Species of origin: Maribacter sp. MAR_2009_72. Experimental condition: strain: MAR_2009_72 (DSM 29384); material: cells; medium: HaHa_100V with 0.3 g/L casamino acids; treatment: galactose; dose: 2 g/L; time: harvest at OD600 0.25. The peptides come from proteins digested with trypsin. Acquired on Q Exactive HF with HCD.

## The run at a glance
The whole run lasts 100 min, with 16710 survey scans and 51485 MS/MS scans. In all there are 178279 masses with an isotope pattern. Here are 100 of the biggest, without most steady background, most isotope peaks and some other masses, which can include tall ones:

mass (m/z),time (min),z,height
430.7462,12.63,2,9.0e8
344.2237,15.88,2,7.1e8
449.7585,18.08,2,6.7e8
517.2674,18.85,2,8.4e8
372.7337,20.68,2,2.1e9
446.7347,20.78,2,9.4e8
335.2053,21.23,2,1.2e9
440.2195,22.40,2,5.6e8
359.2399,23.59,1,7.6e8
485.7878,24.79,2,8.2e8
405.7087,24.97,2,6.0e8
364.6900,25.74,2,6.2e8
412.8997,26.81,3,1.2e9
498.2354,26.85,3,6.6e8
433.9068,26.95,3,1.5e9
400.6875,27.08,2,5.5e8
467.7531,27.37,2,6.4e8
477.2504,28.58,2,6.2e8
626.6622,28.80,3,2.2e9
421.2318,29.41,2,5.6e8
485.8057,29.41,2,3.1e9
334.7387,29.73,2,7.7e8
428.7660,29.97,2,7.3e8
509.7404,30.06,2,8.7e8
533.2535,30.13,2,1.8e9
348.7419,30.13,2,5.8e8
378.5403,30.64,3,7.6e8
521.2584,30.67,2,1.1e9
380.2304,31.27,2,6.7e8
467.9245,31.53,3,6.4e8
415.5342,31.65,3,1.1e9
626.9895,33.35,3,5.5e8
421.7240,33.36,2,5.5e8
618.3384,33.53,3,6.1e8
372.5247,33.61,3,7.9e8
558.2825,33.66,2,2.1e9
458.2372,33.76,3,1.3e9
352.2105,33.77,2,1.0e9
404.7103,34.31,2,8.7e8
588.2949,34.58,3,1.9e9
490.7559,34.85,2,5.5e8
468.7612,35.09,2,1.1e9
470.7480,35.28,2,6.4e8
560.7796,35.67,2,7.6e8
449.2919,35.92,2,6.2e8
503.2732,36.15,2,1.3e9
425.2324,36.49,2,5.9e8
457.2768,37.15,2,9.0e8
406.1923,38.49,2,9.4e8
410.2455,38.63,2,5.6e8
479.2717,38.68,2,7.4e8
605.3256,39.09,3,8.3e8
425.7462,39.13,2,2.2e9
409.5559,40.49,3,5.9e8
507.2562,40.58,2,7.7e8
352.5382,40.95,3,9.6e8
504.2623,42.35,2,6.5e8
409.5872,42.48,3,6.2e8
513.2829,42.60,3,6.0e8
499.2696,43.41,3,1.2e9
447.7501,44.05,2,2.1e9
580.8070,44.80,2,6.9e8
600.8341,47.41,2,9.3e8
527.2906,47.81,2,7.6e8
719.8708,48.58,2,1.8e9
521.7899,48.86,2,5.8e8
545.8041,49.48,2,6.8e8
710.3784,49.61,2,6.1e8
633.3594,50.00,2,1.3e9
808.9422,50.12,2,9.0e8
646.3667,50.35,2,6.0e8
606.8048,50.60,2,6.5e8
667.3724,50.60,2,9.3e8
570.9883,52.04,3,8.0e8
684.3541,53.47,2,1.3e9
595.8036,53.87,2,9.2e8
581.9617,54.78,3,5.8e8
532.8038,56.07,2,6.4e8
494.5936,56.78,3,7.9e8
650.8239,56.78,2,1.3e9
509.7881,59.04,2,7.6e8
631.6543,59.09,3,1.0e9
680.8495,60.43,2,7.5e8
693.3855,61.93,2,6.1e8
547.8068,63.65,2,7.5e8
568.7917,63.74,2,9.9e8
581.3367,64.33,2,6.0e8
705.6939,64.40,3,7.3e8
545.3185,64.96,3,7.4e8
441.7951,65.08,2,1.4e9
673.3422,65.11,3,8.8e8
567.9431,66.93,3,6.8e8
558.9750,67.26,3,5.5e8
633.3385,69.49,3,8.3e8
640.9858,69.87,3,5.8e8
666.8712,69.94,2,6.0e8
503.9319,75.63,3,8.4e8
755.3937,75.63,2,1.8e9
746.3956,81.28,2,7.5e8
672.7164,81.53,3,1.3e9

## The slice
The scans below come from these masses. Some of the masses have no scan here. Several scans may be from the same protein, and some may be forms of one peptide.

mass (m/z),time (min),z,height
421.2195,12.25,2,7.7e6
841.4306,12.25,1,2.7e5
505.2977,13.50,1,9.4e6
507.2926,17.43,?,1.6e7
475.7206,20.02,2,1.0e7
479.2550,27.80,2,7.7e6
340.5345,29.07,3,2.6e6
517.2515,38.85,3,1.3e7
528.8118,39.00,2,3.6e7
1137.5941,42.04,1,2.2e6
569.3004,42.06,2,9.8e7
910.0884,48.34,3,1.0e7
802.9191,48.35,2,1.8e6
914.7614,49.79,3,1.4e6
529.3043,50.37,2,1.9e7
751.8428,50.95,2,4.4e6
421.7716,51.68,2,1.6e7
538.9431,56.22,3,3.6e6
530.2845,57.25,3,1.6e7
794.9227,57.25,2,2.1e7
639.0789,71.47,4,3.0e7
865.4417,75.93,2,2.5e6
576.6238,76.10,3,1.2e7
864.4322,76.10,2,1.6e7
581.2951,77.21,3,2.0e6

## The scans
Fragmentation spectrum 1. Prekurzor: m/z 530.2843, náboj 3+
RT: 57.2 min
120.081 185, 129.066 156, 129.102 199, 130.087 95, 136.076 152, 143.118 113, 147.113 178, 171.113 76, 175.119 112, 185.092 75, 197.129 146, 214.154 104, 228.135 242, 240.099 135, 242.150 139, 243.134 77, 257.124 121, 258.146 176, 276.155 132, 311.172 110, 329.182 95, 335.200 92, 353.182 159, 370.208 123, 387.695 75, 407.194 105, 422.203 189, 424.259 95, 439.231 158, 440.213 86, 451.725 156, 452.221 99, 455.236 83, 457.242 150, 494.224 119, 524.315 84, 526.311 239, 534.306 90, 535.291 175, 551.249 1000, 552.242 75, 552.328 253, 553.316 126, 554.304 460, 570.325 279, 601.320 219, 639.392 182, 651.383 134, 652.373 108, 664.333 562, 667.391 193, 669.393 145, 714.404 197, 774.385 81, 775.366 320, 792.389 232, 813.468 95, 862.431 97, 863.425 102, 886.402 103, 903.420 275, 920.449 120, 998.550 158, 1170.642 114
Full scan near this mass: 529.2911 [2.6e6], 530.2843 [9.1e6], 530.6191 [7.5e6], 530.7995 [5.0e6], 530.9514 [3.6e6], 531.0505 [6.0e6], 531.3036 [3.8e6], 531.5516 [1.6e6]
Likeliest peptide: QLQSLVQQIGSMEK (99%)
Source protein: Peptidylprolyl isomerase (CJ263_01550, A0A223VAT7, Maribacter cobaltidurans)
Peak labels: y5 (551.249); y6 (664.333); y7-NH3 (775.366); b5 (570.325); y8-NH3 (903.420); VQ internal (228.135); y7 (792.389); y11-H2O(2+) (601.320); y1-H2O (129.102); y1 (147.113); y2-H2O (258.146); b3-NH3 (353.182); b4-H2O (439.231); y8-H2O(2+) (451.725); b4 (457.242); b6 (669.393); b2 (242.150); b6-H2O (651.383); y2 (276.155); b3 (370.208); QQ internal (257.124); y8 (920.449); y4 (494.224); IG-CO internal (143.118); LQS-H2O internal (311.172); y3 (407.194); a2 (214.154); LQS internal (329.182); y1-NH3 (130.087); b4-NH3 (440.213); y7-H2O (774.385); IG internal (171.113); y7-H2O(2+) (387.695)

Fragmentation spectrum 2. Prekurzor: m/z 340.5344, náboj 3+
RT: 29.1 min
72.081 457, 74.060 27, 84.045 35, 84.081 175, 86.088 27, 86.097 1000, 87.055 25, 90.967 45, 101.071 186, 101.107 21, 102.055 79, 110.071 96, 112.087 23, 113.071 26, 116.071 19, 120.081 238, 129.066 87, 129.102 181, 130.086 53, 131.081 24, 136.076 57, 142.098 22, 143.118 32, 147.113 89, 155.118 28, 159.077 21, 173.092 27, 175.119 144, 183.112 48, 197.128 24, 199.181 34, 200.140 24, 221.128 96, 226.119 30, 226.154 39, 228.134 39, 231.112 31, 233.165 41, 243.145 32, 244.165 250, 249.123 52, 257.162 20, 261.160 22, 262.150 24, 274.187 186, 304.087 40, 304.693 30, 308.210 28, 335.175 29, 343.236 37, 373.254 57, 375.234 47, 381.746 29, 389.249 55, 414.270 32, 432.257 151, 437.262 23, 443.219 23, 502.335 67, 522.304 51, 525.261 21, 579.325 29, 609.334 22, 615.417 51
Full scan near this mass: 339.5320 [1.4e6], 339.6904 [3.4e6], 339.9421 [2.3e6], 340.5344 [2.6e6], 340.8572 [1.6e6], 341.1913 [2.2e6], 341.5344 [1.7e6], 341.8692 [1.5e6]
Likeliest peptide: GAEFLINKK (85%)
Peak labels: Imm-L/I (86.097); Imm-F (120.081); a2 (101.071); y1-H2O (129.102); Imm-K-NH3 (84.081); y1 (147.113); b2 (129.066); Imm-E (102.055); y4 (502.335); y3 (389.249); y1-NH3 (130.086); y5 (615.417); Imm-E-H2O (84.045); y6(2+) (381.746); y5(2+) (308.210); y1(2+) (74.060); Imm-N (87.055); y7-H2O(2+) (437.262); Imm-K (101.107)

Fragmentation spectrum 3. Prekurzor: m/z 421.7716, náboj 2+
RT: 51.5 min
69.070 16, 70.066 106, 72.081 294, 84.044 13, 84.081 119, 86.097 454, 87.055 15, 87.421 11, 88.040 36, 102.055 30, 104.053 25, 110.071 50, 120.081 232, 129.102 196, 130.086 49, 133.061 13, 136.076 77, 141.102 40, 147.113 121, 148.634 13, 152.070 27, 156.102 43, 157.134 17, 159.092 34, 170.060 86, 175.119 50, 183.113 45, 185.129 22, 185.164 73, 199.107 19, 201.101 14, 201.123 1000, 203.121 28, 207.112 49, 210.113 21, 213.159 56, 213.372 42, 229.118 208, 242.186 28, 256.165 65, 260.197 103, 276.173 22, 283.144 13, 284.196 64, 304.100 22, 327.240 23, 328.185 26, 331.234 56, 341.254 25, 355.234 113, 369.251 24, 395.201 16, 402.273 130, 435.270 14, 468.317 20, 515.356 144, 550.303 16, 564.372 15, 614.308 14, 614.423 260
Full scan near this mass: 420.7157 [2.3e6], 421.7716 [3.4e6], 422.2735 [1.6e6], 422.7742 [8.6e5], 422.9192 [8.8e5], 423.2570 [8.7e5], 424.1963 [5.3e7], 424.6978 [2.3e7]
Likeliest peptide: DIVIAALK (99%)
Source protein: CBS domain-containing protein (V1I91_03190, A0ABU7IQA4, Maribacter cobaltidurans)
Peak labels: a2 (201.123); Imm-L/I (86.097); Imm-V (72.081); y6 (614.423); b2 (229.118); y1-H2O (129.102); y5 (515.356); y4 (402.273); y1 (147.113); Imm-K-NH3 (84.081); VIAA internal (355.234); y2 (260.197); IV-CO internal (185.164); IAA internal (256.165); VIA internal (284.196); y3 (331.234); IV internal (213.159); y1-NH3 (130.086); a1 (88.040); y2-H2O (242.186); b3 (328.185); IAAL internal (369.251); IA internal (185.129); IA-CO internal (157.134)

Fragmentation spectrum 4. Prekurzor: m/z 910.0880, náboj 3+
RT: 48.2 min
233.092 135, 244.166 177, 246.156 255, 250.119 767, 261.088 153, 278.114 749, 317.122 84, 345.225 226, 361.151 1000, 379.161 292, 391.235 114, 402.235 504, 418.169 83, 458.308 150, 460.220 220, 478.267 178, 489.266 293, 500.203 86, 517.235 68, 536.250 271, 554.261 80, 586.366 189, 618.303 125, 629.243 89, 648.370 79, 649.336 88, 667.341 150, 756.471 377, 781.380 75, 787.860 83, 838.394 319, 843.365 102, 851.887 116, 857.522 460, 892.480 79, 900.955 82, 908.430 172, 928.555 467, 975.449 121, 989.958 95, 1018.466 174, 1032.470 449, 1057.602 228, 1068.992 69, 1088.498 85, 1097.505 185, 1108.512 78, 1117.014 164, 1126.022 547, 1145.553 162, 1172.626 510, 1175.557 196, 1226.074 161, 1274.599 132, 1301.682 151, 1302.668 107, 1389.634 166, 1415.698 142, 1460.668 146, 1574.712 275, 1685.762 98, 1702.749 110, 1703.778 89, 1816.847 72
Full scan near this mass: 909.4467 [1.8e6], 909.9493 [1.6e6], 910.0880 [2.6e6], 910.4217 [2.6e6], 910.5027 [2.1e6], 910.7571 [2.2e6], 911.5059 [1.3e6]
Likeliest peptide: NYTVGGTGYLQNADEIGHGYESPGTK (99%)
Peak labels: b3-H2O (361.151); a2 (250.119); b2 (278.114); y22(2+) (1126.022); y4 (402.235); y10 (1032.470); y8 (838.394); y5 (489.266); b3 (379.161); y15 (1574.712); b4-H2O (460.220); y23(2+) (1175.557); y21(2+) (1097.505); y19(2+) (1018.466); y17(2+) (908.430); y13 (1389.634); y22-H2O(2+) (1117.014); y11 (1145.553); y24(2+) (1226.074); b2-NH3 (261.088); y14 (1460.668); y12 (1274.599); y6 (618.303); y9 (975.449); y16(2+) (851.887); y16 (1702.749); y16-NH3(2+) (843.365); y16-NH3 (1685.762); y18(2+) (989.958); y21-H2O(2+) (1088.498); y15(2+) (787.860); y7 (781.380); y20(2+) (1068.992); b5-H2O (517.235)
Another precursor seems to contribute: VSTDNEDEATGLQIVAR (2+, m/z 909.45): y2 (246.156); y3 (345.225); y4 (458.308); y5 (586.366); y7 (756.471); y8 (857.522); y9 (928.555); y10 (1057.602); y11 (1172.626)

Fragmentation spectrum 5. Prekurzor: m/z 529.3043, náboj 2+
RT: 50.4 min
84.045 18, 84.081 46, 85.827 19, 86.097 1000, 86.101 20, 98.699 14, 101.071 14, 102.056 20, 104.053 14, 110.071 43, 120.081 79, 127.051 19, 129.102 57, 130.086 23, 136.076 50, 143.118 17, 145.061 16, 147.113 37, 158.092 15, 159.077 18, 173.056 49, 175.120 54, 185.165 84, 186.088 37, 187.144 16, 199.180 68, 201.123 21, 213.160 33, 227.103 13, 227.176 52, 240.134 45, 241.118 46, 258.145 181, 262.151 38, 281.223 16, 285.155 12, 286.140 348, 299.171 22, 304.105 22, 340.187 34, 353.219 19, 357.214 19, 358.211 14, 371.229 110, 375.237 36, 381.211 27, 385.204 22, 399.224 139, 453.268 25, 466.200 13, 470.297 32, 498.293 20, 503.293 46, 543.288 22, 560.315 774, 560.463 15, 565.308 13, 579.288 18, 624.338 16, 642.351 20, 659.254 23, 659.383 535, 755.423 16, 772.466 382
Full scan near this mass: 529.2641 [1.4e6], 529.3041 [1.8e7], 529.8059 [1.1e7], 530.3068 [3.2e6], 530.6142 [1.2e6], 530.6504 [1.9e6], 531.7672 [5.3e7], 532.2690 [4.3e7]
Likeliest peptide: N[Deamidated]GILVGQISR (99%)
Source protein: CBS domain-containing protein (V1I91_03190, A0ABU7IQA4, Maribacter cobaltidurans)
Peak labels: Imm-L/I (86.097); y5 (560.315); y6 (659.383); y7 (772.466); b3 (286.140); a3 (258.145); b4 (399.224); a4 (371.229); LV-CO internal (185.165); IL-CO internal (199.180); y1 (175.120); IL internal (227.176); b2 (173.056); y4 (503.293); y2 (262.151); GQ internal (186.088); y3 (375.237); LV internal (213.160); a5 (470.297); b4-H2O (381.211); y5-NH3 (543.288); GQI internal (299.171); IS internal (201.123); b5 (498.293); y6-NH3 (642.351); Imm-Q-NH3 (84.045); a2 (145.061); y1-NH3 (158.092); y3-NH3 (358.211); Imm-Q (101.071); VGQ internal (285.155)

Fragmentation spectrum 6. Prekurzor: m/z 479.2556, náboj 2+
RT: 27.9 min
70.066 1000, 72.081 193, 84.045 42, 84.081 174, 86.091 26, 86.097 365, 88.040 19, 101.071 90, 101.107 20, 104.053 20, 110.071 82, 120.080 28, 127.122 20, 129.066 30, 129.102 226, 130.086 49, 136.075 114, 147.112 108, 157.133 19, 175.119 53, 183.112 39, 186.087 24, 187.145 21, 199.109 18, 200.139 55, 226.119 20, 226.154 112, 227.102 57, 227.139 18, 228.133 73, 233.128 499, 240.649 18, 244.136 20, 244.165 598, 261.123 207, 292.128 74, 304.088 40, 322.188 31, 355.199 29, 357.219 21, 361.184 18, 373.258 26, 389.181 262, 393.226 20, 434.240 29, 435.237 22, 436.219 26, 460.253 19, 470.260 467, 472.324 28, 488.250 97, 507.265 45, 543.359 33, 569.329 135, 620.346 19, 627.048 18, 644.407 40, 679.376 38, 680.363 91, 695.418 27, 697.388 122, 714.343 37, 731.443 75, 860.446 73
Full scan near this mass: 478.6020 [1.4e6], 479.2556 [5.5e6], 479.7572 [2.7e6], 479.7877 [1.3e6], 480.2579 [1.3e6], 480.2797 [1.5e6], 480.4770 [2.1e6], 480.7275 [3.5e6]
Likeliest peptide: PYQVPEPK (99%)
Peak labels: Imm-P (70.066); y2 (244.165); a2 (233.128); y4 (470.260); b3 (389.181); y1-H2O (129.102); b2 (261.123); Imm-V (72.081); Imm-K-NH3 (84.081); y5 (569.329); y6 (697.388); Imm-Y (136.075); y2-H2O (226.154); y1 (147.112); b4 (488.250); y6-NH3 (680.363); Imm-Q (101.071); YQ internal (292.128); QV internal (228.133); y7 (860.446); PE internal (227.102); QV-CO internal (200.139); y1-NH3 (130.086); Imm-E-H2O (84.045); y6-H2O (679.376); b6 (714.343); y3-H2O (355.199); Imm-K (101.107); a4 (460.253); a3 (361.184); PE-CO internal (199.109); y2-NH3 (227.139)

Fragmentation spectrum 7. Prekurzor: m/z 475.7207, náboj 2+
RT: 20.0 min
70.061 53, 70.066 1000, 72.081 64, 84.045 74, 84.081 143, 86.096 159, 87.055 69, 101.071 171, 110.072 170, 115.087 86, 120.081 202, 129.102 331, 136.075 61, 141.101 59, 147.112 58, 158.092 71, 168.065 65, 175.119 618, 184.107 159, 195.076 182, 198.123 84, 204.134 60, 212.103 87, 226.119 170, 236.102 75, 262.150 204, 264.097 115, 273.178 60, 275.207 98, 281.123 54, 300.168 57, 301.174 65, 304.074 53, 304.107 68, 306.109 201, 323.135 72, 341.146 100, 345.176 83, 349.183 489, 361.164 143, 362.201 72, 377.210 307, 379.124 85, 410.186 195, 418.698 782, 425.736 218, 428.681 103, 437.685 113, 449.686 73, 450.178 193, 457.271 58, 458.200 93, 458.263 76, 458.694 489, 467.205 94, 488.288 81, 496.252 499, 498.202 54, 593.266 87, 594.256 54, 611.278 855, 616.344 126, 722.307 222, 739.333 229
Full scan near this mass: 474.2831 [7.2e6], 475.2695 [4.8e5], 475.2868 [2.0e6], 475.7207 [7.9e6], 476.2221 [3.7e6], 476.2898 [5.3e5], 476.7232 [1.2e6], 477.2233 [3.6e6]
Likeliest peptide: NPQDFSSR (99%)
Source protein: Peptidylprolyl isomerase (CJ263_01550, A0A223VAT7, Maribacter cobaltidurans)
Peak labels: Imm-P (70.066); y5 (611.278); y7(2+) (418.698); y1 (175.119); y4 (496.252); y3 (349.183); y6 (739.333); y6-NH3 (722.307); y2 (262.150); Imm-F (120.081); y7-NH3(2+) (410.186); b2-NH3 (195.076); Imm-Q (101.071); PQ internal (226.119); a2 (184.107); y6-H2O(2+) (361.164); PQD internal (341.146); p-NH3(2+) (467.205); b2 (212.103); y5-H2O (593.266); PQ-CO internal (198.123); Imm-Q-NH3 (84.045); b3-NH3 (323.135); y1-NH3 (158.092); a1 (87.055); y5-NH3 (594.256)

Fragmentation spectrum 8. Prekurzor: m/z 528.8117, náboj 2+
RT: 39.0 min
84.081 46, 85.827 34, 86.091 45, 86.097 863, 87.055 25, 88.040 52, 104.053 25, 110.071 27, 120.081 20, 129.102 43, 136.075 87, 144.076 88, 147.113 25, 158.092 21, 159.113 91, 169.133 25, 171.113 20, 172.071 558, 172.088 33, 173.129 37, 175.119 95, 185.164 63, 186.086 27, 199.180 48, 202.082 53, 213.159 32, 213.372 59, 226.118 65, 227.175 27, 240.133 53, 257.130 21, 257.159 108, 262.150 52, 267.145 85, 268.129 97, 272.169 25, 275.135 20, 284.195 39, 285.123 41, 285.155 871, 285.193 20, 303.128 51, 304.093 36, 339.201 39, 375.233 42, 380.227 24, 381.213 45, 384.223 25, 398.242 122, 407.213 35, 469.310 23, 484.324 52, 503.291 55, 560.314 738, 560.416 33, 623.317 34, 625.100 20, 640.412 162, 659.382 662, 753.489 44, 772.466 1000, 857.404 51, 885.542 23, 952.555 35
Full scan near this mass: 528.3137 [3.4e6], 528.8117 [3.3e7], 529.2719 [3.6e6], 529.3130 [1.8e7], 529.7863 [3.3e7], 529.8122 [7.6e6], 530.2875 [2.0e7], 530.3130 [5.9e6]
Relative to scan 5, the neutral mass is about 0.99 Da lighter. Shared peaks include that scan's y1, y2, y3, y4, y5, y6 and y7. Moved by the same mass: scan 5's b2 to 172.071, b3 to 285.155, b4 to 398.242.
Likeliest peptide: NGILVGQISR (99%)
Source protein: CBS domain-containing protein (V1I91_03190, A0ABU7IQA4, Maribacter cobaltidurans)
Peak labels: y7 (772.466); b3 (285.155); Imm-L/I (86.097); y5 (560.314); y6 (659.382); b2 (172.071); b4 (398.242); a3 (257.159); b3-NH3 (268.129); y1 (175.119); a2 (144.076); b3-H2O (267.145); LV-CO internal (185.164); y4 (503.291); y2 (262.150); IL-CO internal (199.180); b4-NH3 (381.213); y3 (375.233); GIL internal (284.195); LV internal (213.159); GQ internal (186.086); IL internal (227.175); a1 (87.055); b4-H2O (380.227); y8 (885.542); y1-NH3 (158.092); GI internal (171.113)

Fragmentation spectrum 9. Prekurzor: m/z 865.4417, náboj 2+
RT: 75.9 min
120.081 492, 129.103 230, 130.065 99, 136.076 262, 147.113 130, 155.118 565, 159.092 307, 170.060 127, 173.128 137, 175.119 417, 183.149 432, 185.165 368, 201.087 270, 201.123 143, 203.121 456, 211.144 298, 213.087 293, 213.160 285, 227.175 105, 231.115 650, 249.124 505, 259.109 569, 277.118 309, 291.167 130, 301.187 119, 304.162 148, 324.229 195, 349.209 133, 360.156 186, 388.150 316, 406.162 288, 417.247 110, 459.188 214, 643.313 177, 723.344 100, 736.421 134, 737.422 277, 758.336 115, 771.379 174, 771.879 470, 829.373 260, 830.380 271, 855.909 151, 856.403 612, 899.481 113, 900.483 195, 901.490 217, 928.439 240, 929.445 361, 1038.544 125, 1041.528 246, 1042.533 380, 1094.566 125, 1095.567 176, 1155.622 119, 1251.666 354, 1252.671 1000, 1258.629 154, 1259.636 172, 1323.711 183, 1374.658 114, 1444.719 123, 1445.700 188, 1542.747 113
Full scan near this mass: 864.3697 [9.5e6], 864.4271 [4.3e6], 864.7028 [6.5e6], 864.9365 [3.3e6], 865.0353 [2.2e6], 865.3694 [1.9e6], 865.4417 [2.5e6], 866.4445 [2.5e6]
Likeliest peptide: EFEAPILVADYMTTK via the M+2 peak (99%)
Source protein: CBS domain-containing protein (V1I91_03190, A0ABU7IQA4, Maribacter cobaltidurans)
Peak labels: y11 isotope (1252.671); b2-H2O (259.109); a2 (249.124); Imm-F (120.081); y9 isotope (1042.533); y8 isotope (929.445); y11 (1251.666); b3-H2O (388.150); b2 (277.118); b3 (406.162); y7 isotope (830.380); Imm-Y (136.076); y7 (829.373); y9 (1041.528); y8 (928.439); y1-H2O (129.103); b8 2nd isotope (901.490); b4-H2O (459.188); PIL internal (324.229); b8 isotope (900.483); y5 (643.313); p-NH3(2+) (855.909); y3 (349.209); y1 (147.113); y6 (758.336); b8 (899.481)

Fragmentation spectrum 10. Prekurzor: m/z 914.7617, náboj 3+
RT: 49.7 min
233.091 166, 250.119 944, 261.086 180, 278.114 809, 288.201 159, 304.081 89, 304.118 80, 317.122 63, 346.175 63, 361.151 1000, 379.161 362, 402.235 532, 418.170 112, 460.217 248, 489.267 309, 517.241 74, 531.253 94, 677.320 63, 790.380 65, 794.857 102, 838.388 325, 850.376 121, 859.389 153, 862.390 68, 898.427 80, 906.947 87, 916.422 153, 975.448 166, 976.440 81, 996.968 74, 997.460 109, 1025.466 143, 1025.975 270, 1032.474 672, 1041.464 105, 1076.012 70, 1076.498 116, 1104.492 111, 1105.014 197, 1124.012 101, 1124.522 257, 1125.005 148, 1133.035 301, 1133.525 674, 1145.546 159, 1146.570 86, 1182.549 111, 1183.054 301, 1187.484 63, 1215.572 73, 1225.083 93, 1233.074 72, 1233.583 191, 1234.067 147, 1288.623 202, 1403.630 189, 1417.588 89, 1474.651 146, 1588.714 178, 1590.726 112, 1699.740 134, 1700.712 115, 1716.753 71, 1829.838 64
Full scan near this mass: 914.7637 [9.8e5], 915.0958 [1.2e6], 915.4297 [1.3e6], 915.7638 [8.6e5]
Relative to scan 4, this peptide measures about 14.02 Da heavier. The peaks in common include that scan's b2, b3, y4, y5, y8, y9, y10 and y11. Shifted by that mass, divided by the ion's charge: scan 4's y12 to 1288.623, y13 to 1403.630, y15 to 1588.714, y15(2+) to 794.857, y16 to 1716.753.
Likeliest peptide: NYTVGGTGYLQNADE[Methyl]IGHGYESPGTK (85%)
Peak labels: b3-H2O (361.151); a2 (250.119); b2 (278.114); y10 (1032.474); y4 (402.235); b3 (379.161); y8 (838.388); y5 (489.267); y23(2+) isotope (1183.054); y22(2+) (1133.035); y19(2+) isotope (1025.975); y22-NH3(2+) (1124.522); b4-H2O (460.217); y12 (1288.623); y24(2+) isotope (1233.583); y13 (1403.630); b2-NH3 (261.086); y15 (1588.714); y9 (975.448); y11 (1145.546); y14 (1474.651); y19(2+) (1025.466); y16-NH3 (1699.740); y16-NH3(2+) (850.376); y21(2+) (1104.492); y23(2+) (1182.549); y15(2+) (794.857); y22-H2O(2+) (1124.012); y18(2+) (996.968); b5-H2O (517.241); y24(2+) (1233.074); y16 (1716.753); y20(2+) (1076.012); y17 (1829.838)

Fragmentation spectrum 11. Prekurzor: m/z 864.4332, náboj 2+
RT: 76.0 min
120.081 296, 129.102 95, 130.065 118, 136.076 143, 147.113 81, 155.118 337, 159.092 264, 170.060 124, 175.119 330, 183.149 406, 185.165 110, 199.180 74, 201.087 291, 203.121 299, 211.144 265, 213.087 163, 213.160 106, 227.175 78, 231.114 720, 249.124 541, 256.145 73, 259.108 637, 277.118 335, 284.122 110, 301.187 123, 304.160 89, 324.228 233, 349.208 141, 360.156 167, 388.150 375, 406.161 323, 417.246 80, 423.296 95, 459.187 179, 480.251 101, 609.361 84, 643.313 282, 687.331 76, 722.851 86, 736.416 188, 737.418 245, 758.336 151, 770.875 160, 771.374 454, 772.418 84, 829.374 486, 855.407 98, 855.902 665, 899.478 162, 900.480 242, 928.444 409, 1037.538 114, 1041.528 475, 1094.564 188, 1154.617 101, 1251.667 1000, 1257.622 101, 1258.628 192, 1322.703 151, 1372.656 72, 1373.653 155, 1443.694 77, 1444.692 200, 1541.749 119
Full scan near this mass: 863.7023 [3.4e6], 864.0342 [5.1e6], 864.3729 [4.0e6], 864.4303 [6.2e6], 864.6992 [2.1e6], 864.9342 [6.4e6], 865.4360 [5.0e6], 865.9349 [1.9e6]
Likeliest peptide: EFEAPILVADYMTTK (99%)
Source protein: CBS domain-containing protein (V1I91_03190, A0ABU7IQA4, Maribacter cobaltidurans)
Peak labels: y11 (1251.667); b2-H2O (259.108); a2 (249.124); y7 (829.374); y9 (1041.528); y8 (928.444); PI-CO internal (183.149); b3-H2O (388.150); b2 (277.118); b3 (406.161); Imm-F (120.081); EA internal (201.087); y5 (643.313); PI internal (211.144); PIL internal (324.228); b4-H2O (459.187); y6 (758.336); y12 (1322.703); Imm-Y (136.076); y3 (349.208); LV-CO internal (185.165); LV internal (213.160); y10 (1154.617); y4 (480.251); y1-H2O (129.102); PILV internal (423.296); PILVAD internal (609.361); y1 (147.113); IL internal (227.175); b6 (687.331); IL-CO internal (199.180)

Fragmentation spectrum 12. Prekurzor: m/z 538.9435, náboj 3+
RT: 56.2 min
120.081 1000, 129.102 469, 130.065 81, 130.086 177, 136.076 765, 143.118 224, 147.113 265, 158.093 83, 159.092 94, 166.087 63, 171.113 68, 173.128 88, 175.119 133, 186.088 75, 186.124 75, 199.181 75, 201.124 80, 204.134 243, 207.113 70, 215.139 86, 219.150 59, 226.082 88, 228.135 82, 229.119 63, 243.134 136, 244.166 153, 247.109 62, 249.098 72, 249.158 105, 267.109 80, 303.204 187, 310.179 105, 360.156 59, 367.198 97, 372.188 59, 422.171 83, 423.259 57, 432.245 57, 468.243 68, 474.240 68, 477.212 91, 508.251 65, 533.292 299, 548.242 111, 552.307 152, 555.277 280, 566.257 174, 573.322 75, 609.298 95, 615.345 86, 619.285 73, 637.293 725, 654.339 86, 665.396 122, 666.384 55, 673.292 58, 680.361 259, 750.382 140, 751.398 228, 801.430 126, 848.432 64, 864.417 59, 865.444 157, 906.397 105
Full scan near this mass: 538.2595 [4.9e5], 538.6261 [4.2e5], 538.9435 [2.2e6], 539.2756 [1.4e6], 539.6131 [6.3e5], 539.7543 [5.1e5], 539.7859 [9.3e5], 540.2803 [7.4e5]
Likeliest peptide: EHLDAAINAFTEVGK (99%)
Peak labels: Imm-F (120.081); b6 (637.293); y1-H2O (129.102); y5 (533.292); y1 (147.113); y6 (680.361); y2 (204.134); y7 (751.398); y3 (303.204); y1-NH3 (130.086); b5 (566.257); y8 (865.444); b7 (750.382); b5-H2O (548.242); y7-H2O(2+) (367.198); a6 (609.298); b4-H2O (477.212); NA-CO internal (158.093); IN internal (228.135); LD-CO internal (201.124); b2 (267.109); y2-H2O (186.124); NA internal (186.088); b6-H2O (619.285); b2-H2O (249.098); LD internal (229.119); b8 (864.417); y4 (432.245)

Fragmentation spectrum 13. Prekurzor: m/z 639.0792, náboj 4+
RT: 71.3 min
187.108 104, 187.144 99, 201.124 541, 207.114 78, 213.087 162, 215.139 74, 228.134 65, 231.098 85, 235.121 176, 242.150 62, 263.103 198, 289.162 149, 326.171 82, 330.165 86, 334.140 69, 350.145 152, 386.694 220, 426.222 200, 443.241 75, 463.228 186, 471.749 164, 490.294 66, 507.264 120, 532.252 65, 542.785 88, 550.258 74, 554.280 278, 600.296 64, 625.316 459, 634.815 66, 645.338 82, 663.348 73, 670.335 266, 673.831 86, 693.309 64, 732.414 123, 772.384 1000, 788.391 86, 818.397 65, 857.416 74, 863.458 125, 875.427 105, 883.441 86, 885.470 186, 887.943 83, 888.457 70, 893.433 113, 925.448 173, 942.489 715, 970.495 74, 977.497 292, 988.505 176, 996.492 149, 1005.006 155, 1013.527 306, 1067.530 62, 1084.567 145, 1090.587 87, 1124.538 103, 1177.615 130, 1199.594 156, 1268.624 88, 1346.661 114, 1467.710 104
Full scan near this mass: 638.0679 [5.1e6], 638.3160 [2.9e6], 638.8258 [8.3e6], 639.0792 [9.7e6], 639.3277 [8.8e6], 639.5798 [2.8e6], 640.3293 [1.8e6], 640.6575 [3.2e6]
Likeliest peptide: TVETIPHDISIFDAAGIFAQHNR via the M+1 peak (99%)
Source protein: a variant or close relative of CBS domain-containing protein (V1I91_03190, A0ABU7IQA4, Maribacter cobaltidurans)
Peak labels: y6 (772.384); y8 (942.489); b2 (201.124); y5 (625.316); y9 (1013.527); y4 (554.280); y18(3+) (670.335); y6(2+) (386.694); y3 (426.222); FD internal (263.103); y8-NH3(2+) (463.228); y7 (885.470); b9-H2O (988.505); PH internal (235.121); y8(2+) (471.749); ET-H2O internal (213.087); y11 (1199.594); y18(2+) (1005.006); PHD internal (350.145); y9-NH3 (996.492); y2 (289.162); y10 (1084.567); y9(2+) (507.264); y12 (1346.661); b8 (893.433); b8-H2O (875.427); TI-CO internal (187.144); y10(2+) (542.785); y12(2+) (673.831); b3 (330.165); ET internal (231.098); y16(2+) (887.943); y7(2+) (443.241); TI internal (215.139); PHDIS internal (550.258); PHDISI internal (663.348); FDA internal (334.140); y11(2+) (600.296); y10-NH3 (1067.530); AGI internal (242.150)

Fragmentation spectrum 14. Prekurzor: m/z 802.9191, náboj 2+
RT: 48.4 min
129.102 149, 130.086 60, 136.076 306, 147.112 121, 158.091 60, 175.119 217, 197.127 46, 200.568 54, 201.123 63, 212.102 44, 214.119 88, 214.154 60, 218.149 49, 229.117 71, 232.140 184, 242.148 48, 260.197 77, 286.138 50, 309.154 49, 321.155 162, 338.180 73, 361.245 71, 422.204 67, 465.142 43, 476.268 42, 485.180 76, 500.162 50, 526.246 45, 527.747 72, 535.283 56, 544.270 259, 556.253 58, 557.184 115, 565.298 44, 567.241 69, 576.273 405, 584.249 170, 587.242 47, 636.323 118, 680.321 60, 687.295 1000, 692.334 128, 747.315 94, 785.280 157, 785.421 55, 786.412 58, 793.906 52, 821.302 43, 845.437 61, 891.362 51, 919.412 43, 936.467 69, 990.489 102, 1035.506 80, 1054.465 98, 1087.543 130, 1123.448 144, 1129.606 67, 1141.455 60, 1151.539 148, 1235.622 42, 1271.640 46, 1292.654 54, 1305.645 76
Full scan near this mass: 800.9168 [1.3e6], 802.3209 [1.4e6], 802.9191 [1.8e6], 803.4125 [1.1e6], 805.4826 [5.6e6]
Against scan 1, this peptide measures about 15.99 Da heavier. Shared peaks include that scan's b2 and y1. Moved by the same mass: scan 1's y5 to 567.241, y6 to 680.321.
Likeliest peptide: QLQSLVQQIGSM[Oxidation]EK (90%)
Source protein: Peptidylprolyl isomerase (CJ263_01550, A0A223VAT7, Maribacter cobaltidurans)
Peak labels: y1-H2O (129.102); y1 (147.112); y9 (1035.506); y5 (567.241); y6 (680.321); y1-NH3 (130.086); a2 (214.154); p-H2O(2+) (793.906); b2 (242.148); y8-NH3 (919.412); y11 (1235.622)

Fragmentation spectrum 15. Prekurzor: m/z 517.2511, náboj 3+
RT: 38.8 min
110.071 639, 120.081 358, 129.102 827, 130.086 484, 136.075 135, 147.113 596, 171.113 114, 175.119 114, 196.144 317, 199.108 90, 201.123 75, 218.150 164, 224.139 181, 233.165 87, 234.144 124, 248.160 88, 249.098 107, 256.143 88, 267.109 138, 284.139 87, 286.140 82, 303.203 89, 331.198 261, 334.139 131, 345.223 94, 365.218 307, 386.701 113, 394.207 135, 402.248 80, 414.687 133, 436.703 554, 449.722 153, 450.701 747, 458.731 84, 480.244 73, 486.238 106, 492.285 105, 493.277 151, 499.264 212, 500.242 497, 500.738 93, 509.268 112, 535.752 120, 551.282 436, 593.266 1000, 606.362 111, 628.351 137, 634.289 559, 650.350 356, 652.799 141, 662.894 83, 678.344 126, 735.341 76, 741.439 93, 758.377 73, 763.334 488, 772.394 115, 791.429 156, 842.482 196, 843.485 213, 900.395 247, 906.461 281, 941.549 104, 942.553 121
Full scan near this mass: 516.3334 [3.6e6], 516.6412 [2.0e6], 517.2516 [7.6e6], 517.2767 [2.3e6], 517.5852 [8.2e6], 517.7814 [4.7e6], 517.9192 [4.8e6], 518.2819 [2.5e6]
Likeliest peptide: TNRFDEHVADFAK (99%)
Source protein: Peptidylprolyl isomerase (CJ263_01550, A0A223VAT7, Maribacter cobaltidurans)
Peak labels: b10(2+) (593.266); y1-H2O (129.102); b7(2+) (450.701); Imm-H (110.071); y1 (147.113); b5 (634.289); b6 (763.334); y1-NH3 (130.086); y5 (551.282); Imm-F (120.081); y6 (650.350); y3 (365.218); b7 (900.395); y2 (218.150); y8-H2O(2+) (449.722); EH internal (267.109); y7(2+) (394.207); ADF internal (334.139); b9(2+) (535.752); VA internal (171.113); EH-H2O internal (249.098); y8(2+) (458.731); VAD internal (286.140); a6 (735.341); y2-NH3 (201.123); y4 (480.244)

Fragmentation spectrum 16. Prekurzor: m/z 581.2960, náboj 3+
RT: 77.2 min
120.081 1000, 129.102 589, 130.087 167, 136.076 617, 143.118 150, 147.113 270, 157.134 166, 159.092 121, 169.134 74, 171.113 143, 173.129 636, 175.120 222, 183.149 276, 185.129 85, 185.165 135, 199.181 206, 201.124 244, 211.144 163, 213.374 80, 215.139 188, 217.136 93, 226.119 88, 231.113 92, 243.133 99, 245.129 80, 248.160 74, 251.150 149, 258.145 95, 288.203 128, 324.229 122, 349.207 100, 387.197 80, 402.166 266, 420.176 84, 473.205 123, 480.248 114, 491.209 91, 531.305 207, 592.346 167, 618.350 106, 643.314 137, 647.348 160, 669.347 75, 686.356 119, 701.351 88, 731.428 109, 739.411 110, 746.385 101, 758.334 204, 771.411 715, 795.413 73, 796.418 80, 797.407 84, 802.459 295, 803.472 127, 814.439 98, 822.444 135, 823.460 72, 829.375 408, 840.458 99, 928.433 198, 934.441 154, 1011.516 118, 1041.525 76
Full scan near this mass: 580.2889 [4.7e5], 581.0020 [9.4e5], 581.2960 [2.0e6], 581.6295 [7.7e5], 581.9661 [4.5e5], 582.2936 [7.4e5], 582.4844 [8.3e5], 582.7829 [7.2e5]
Likeliest peptide: E[Methyl]FEAPILVADYMTTK (45%); else EFE[Methyl]APILVADYMTTK (45%)
Source protein: CBS domain-containing protein (V1I91_03190, A0ABU7IQA4, Maribacter cobaltidurans)
Peak labels under the best match: Imm-F (120.081); Imm-Y (136.076); y1-H2O (129.102); y7 (829.375); y1 (147.113); b3-H2O (402.166); y6 (758.334); y8 (928.433); y1-NH3 (130.087); y5 (643.314); b4-H2O (473.205); PIL internal (324.229); y4 (480.248); y3 (349.207); b7 (814.439); b4 (491.209); b6 (701.351); b3 (420.176); b7-H2O (796.418); y9 (1041.525); y2 (248.160)

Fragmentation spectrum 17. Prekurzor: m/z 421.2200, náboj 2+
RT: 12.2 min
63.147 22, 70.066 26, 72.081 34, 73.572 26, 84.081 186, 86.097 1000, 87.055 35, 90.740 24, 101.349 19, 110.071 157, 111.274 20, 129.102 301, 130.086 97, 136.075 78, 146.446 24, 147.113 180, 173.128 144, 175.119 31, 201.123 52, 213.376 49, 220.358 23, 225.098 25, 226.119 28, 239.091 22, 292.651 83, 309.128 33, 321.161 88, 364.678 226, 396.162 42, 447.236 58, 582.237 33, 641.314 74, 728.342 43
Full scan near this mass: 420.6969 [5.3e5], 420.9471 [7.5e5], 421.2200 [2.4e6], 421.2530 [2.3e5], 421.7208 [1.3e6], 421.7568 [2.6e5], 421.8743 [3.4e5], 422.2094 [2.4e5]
Likeliest peptide: LSGHNWK (85%)
Source protein: CBS domain-containing protein (V1I91_03190, A0ABU7IQA4, Maribacter cobaltidurans)
Peak labels: Imm-L/I (86.097); y1-H2O (129.102); y6(2+) (364.678); Imm-K-NH3 (84.081); y1 (147.113); Imm-H (110.071); a2 (173.128); y1-NH3 (130.086); y5(2+) (321.161); y4(2+) (292.651); y5 (641.314); y3 (447.236); b2 (201.123); y6 (728.342); SGHN internal (396.162); Imm-N (87.055); GHN internal (309.128)

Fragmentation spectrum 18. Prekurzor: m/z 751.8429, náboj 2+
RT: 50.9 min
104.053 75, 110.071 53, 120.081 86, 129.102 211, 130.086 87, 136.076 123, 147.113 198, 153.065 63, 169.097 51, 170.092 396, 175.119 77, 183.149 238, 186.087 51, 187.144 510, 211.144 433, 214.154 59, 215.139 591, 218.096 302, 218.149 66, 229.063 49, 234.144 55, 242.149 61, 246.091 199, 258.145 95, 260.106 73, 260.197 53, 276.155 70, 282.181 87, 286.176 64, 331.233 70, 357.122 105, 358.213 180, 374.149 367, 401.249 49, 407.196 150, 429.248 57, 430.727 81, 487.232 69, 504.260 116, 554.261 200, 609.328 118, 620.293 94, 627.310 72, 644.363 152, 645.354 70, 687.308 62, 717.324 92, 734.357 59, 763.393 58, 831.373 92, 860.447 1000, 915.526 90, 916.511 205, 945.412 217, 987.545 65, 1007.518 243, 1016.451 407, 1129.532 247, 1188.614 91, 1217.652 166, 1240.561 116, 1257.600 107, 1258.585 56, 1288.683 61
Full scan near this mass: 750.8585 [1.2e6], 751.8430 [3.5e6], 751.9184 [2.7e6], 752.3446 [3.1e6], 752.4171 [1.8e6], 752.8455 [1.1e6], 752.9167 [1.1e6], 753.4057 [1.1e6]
Likeliest peptide: NMQLANNYFMEK (99%)
Peak labels: y8 (1016.451); b3 (374.149); a2 (218.096); y9 (1129.532); y7 (945.412); y1-H2O (129.102); y4 (554.261); b2 (246.091); y1 (147.113); y3 (407.196); Imm-Y (136.076); y10-NH3 (1240.561); y10 (1257.600); b3-NH3 (357.122); y2-H2O (258.145); y10-H2O(2+) (620.293); y6 (831.373); y5 (717.324); y1-NH3 (130.086); Imm-F (120.081); Imm-M (104.053); y2 (276.155); b4 (487.232); b2-NH3 (229.063)
Another precursor seems to contribute: TLAPLFPASSNAVSK (2+, m/z 751.91): b2 (215.139); y2 (234.144); b3 (286.176); y8 (763.393); y9 (860.447); y10 (1007.518); y12 (1217.652); y13 (1288.683)

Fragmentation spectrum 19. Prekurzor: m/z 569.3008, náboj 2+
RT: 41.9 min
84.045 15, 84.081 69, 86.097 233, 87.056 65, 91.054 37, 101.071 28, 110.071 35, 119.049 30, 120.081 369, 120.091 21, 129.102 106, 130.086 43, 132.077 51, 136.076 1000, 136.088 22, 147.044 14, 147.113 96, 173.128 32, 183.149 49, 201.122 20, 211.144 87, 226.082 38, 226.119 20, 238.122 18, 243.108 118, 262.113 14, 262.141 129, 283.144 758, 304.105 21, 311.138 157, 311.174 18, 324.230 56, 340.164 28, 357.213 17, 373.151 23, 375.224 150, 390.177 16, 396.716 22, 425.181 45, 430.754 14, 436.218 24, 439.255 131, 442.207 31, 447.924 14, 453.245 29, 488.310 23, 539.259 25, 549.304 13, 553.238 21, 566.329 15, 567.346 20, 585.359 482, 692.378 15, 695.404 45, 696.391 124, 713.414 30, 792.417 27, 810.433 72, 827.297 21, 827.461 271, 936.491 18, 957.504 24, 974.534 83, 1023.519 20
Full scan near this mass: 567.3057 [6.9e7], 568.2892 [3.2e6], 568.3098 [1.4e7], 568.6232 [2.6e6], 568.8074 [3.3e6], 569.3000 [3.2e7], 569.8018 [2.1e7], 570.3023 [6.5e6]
Likeliest peptide: YFNQPILDK (99%)
Source protein: CBS domain-containing protein (V1I91_03190, A0ABU7IQA4, Maribacter cobaltidurans)
Peak labels: Imm-Y (136.076); a2 (283.144); y5 (585.359); Imm-F (120.081); y7 (827.461); Imm-L/I (86.097); b2 (311.138); y3 (375.224); PILD internal (439.255); y2 (262.141); y6-NH3 (696.391); NQ internal (243.108); y1-H2O (129.102); y1 (147.113); PI internal (211.144); y8 (974.534); y7-NH3 (810.433); Imm-K-NH3 (84.081); Imm-N (87.056); PIL internal (324.230); PI-CO internal (183.149); y6-H2O (695.404); b3 (425.181); y1-NH3 (130.086); y6 (713.414); NQPI internal (453.245); NQP internal (340.164); Imm-Q (101.071); y8-NH3 (957.504); y4 (488.310); b4 (553.238); y5-H2O (567.346); QP internal (226.119); y6(2+) (357.213); FNQ internal (390.177); Imm-Q-NH3 (84.045)

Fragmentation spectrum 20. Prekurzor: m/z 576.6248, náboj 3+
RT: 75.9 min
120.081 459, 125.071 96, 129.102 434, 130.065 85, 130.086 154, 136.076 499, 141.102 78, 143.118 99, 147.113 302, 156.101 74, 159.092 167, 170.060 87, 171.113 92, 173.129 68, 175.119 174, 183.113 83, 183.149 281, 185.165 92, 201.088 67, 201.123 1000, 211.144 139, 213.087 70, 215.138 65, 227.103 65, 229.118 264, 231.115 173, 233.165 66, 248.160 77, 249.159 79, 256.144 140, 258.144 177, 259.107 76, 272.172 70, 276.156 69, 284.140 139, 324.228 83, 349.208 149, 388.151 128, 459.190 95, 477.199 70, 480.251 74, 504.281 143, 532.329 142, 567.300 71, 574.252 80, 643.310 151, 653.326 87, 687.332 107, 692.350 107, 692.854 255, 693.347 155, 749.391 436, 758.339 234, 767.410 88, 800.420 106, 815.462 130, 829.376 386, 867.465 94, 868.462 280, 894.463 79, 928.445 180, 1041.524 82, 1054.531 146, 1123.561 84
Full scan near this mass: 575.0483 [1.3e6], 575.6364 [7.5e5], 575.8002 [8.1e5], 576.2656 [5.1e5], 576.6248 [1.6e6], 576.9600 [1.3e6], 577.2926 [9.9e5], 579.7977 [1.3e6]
The same neutral mass as scan 11, at another charge and at about the same time. Recurring here: that scan's y1, y3, y4, y5, y6, y7, y8 and y9.
Likeliest peptide: EFEAPILVADYMTTK (99%)
Source protein: CBS domain-containing protein (V1I91_03190, A0ABU7IQA4, Maribacter cobaltidurans)
Peak labels: Imm-Y (136.076); Imm-F (120.081); y1-H2O (129.102); y7 (829.376); y1 (147.113); y6 (758.339); y8 (928.445); y1-NH3 (130.086); y5 (643.310); y3 (349.208); b3-H2O (388.151); b6 (687.332); b7 (800.420); b4-H2O (459.190); PIL internal (324.228); y9 (1041.524); b5 (574.252); y2 (248.160); b2-H2O (259.107); y4 (480.251); b4 (477.199)

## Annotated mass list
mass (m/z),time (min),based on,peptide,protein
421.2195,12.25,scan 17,LSGHNWK,CBS domain-containing protein (A0ABU7IQA4)
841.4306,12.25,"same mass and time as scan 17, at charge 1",LSGHNWK,CBS domain-containing protein (A0ABU7IQA4)
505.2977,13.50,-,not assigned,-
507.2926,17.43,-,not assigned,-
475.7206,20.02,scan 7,NPQDFSSR,Peptidylprolyl isomerase (A0A223VAT7)
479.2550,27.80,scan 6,PYQVPEPK,-
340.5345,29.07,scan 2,GAEFLINKK,-
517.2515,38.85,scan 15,TNRFDEHVADFAK,Peptidylprolyl isomerase (A0A223VAT7)
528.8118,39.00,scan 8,NGILVGQISR,CBS domain-containing protein (A0ABU7IQA4)
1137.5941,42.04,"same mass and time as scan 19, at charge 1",YFNQPILDK,CBS domain-containing protein (A0ABU7IQA4)
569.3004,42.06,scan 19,YFNQPILDK,CBS domain-containing protein (A0ABU7IQA4)
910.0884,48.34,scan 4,NYTVGGTGYLQNADEIGHGYESPGTK,-
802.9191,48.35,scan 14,QLQSLVQQIGSM[Oxidation]EK,Peptidylprolyl isomerase (A0A223VAT7)
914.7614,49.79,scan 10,NYTVGGTGYLQNADE[Methyl]IGHGYESPGTK,-
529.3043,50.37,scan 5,N[Deamidated]GILVGQISR,CBS domain-containing protein (A0ABU7IQA4)
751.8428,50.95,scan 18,NMQLANNYFMEK,-
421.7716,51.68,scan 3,DIVIAALK,CBS domain-containing protein (A0ABU7IQA4)
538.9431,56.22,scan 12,EHLDAAINAFTEVGK,-
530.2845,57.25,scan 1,QLQSLVQQIGSMEK,Peptidylprolyl isomerase (A0A223VAT7)
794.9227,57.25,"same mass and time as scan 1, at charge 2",QLQSLVQQIGSMEK,Peptidylprolyl isomerase (A0A223VAT7)
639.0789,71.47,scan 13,TVETIPHDISIFDAAGIFAQHNR via the M+1 peak,a variant or close relative of CBS domain-containing protein (A0ABU7IQA4)
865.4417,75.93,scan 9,EFEAPILVADYMTTK via the M+2 peak,CBS domain-containing protein (A0ABU7IQA4)
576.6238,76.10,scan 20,EFEAPILVADYMTTK,CBS domain-containing protein (A0ABU7IQA4)
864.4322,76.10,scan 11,EFEAPILVADYMTTK,CBS domain-containing protein (A0ABU7IQA4)
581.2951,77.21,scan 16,E[Methyl]FEAPILVADYMTTK (site uncertain),CBS domain-containing protein (A0ABU7IQA4)

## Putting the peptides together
- Scans 1, 7, 14 and 15: 3 peptides of Peptidylprolyl isomerase (CJ263_01550, A0A223VAT7, Maribacter cobaltidurans). These scans cover residues 111-124, 352-359 and 403-415 of its 464 residues.
- Scans 3, 5, 8, 9, 11, 13, 16, 17, 19 and 20: 6 peptides of CBS domain-containing protein (V1I91_03190, A0ABU7IQA4, Maribacter cobaltidurans) or of its close relatives.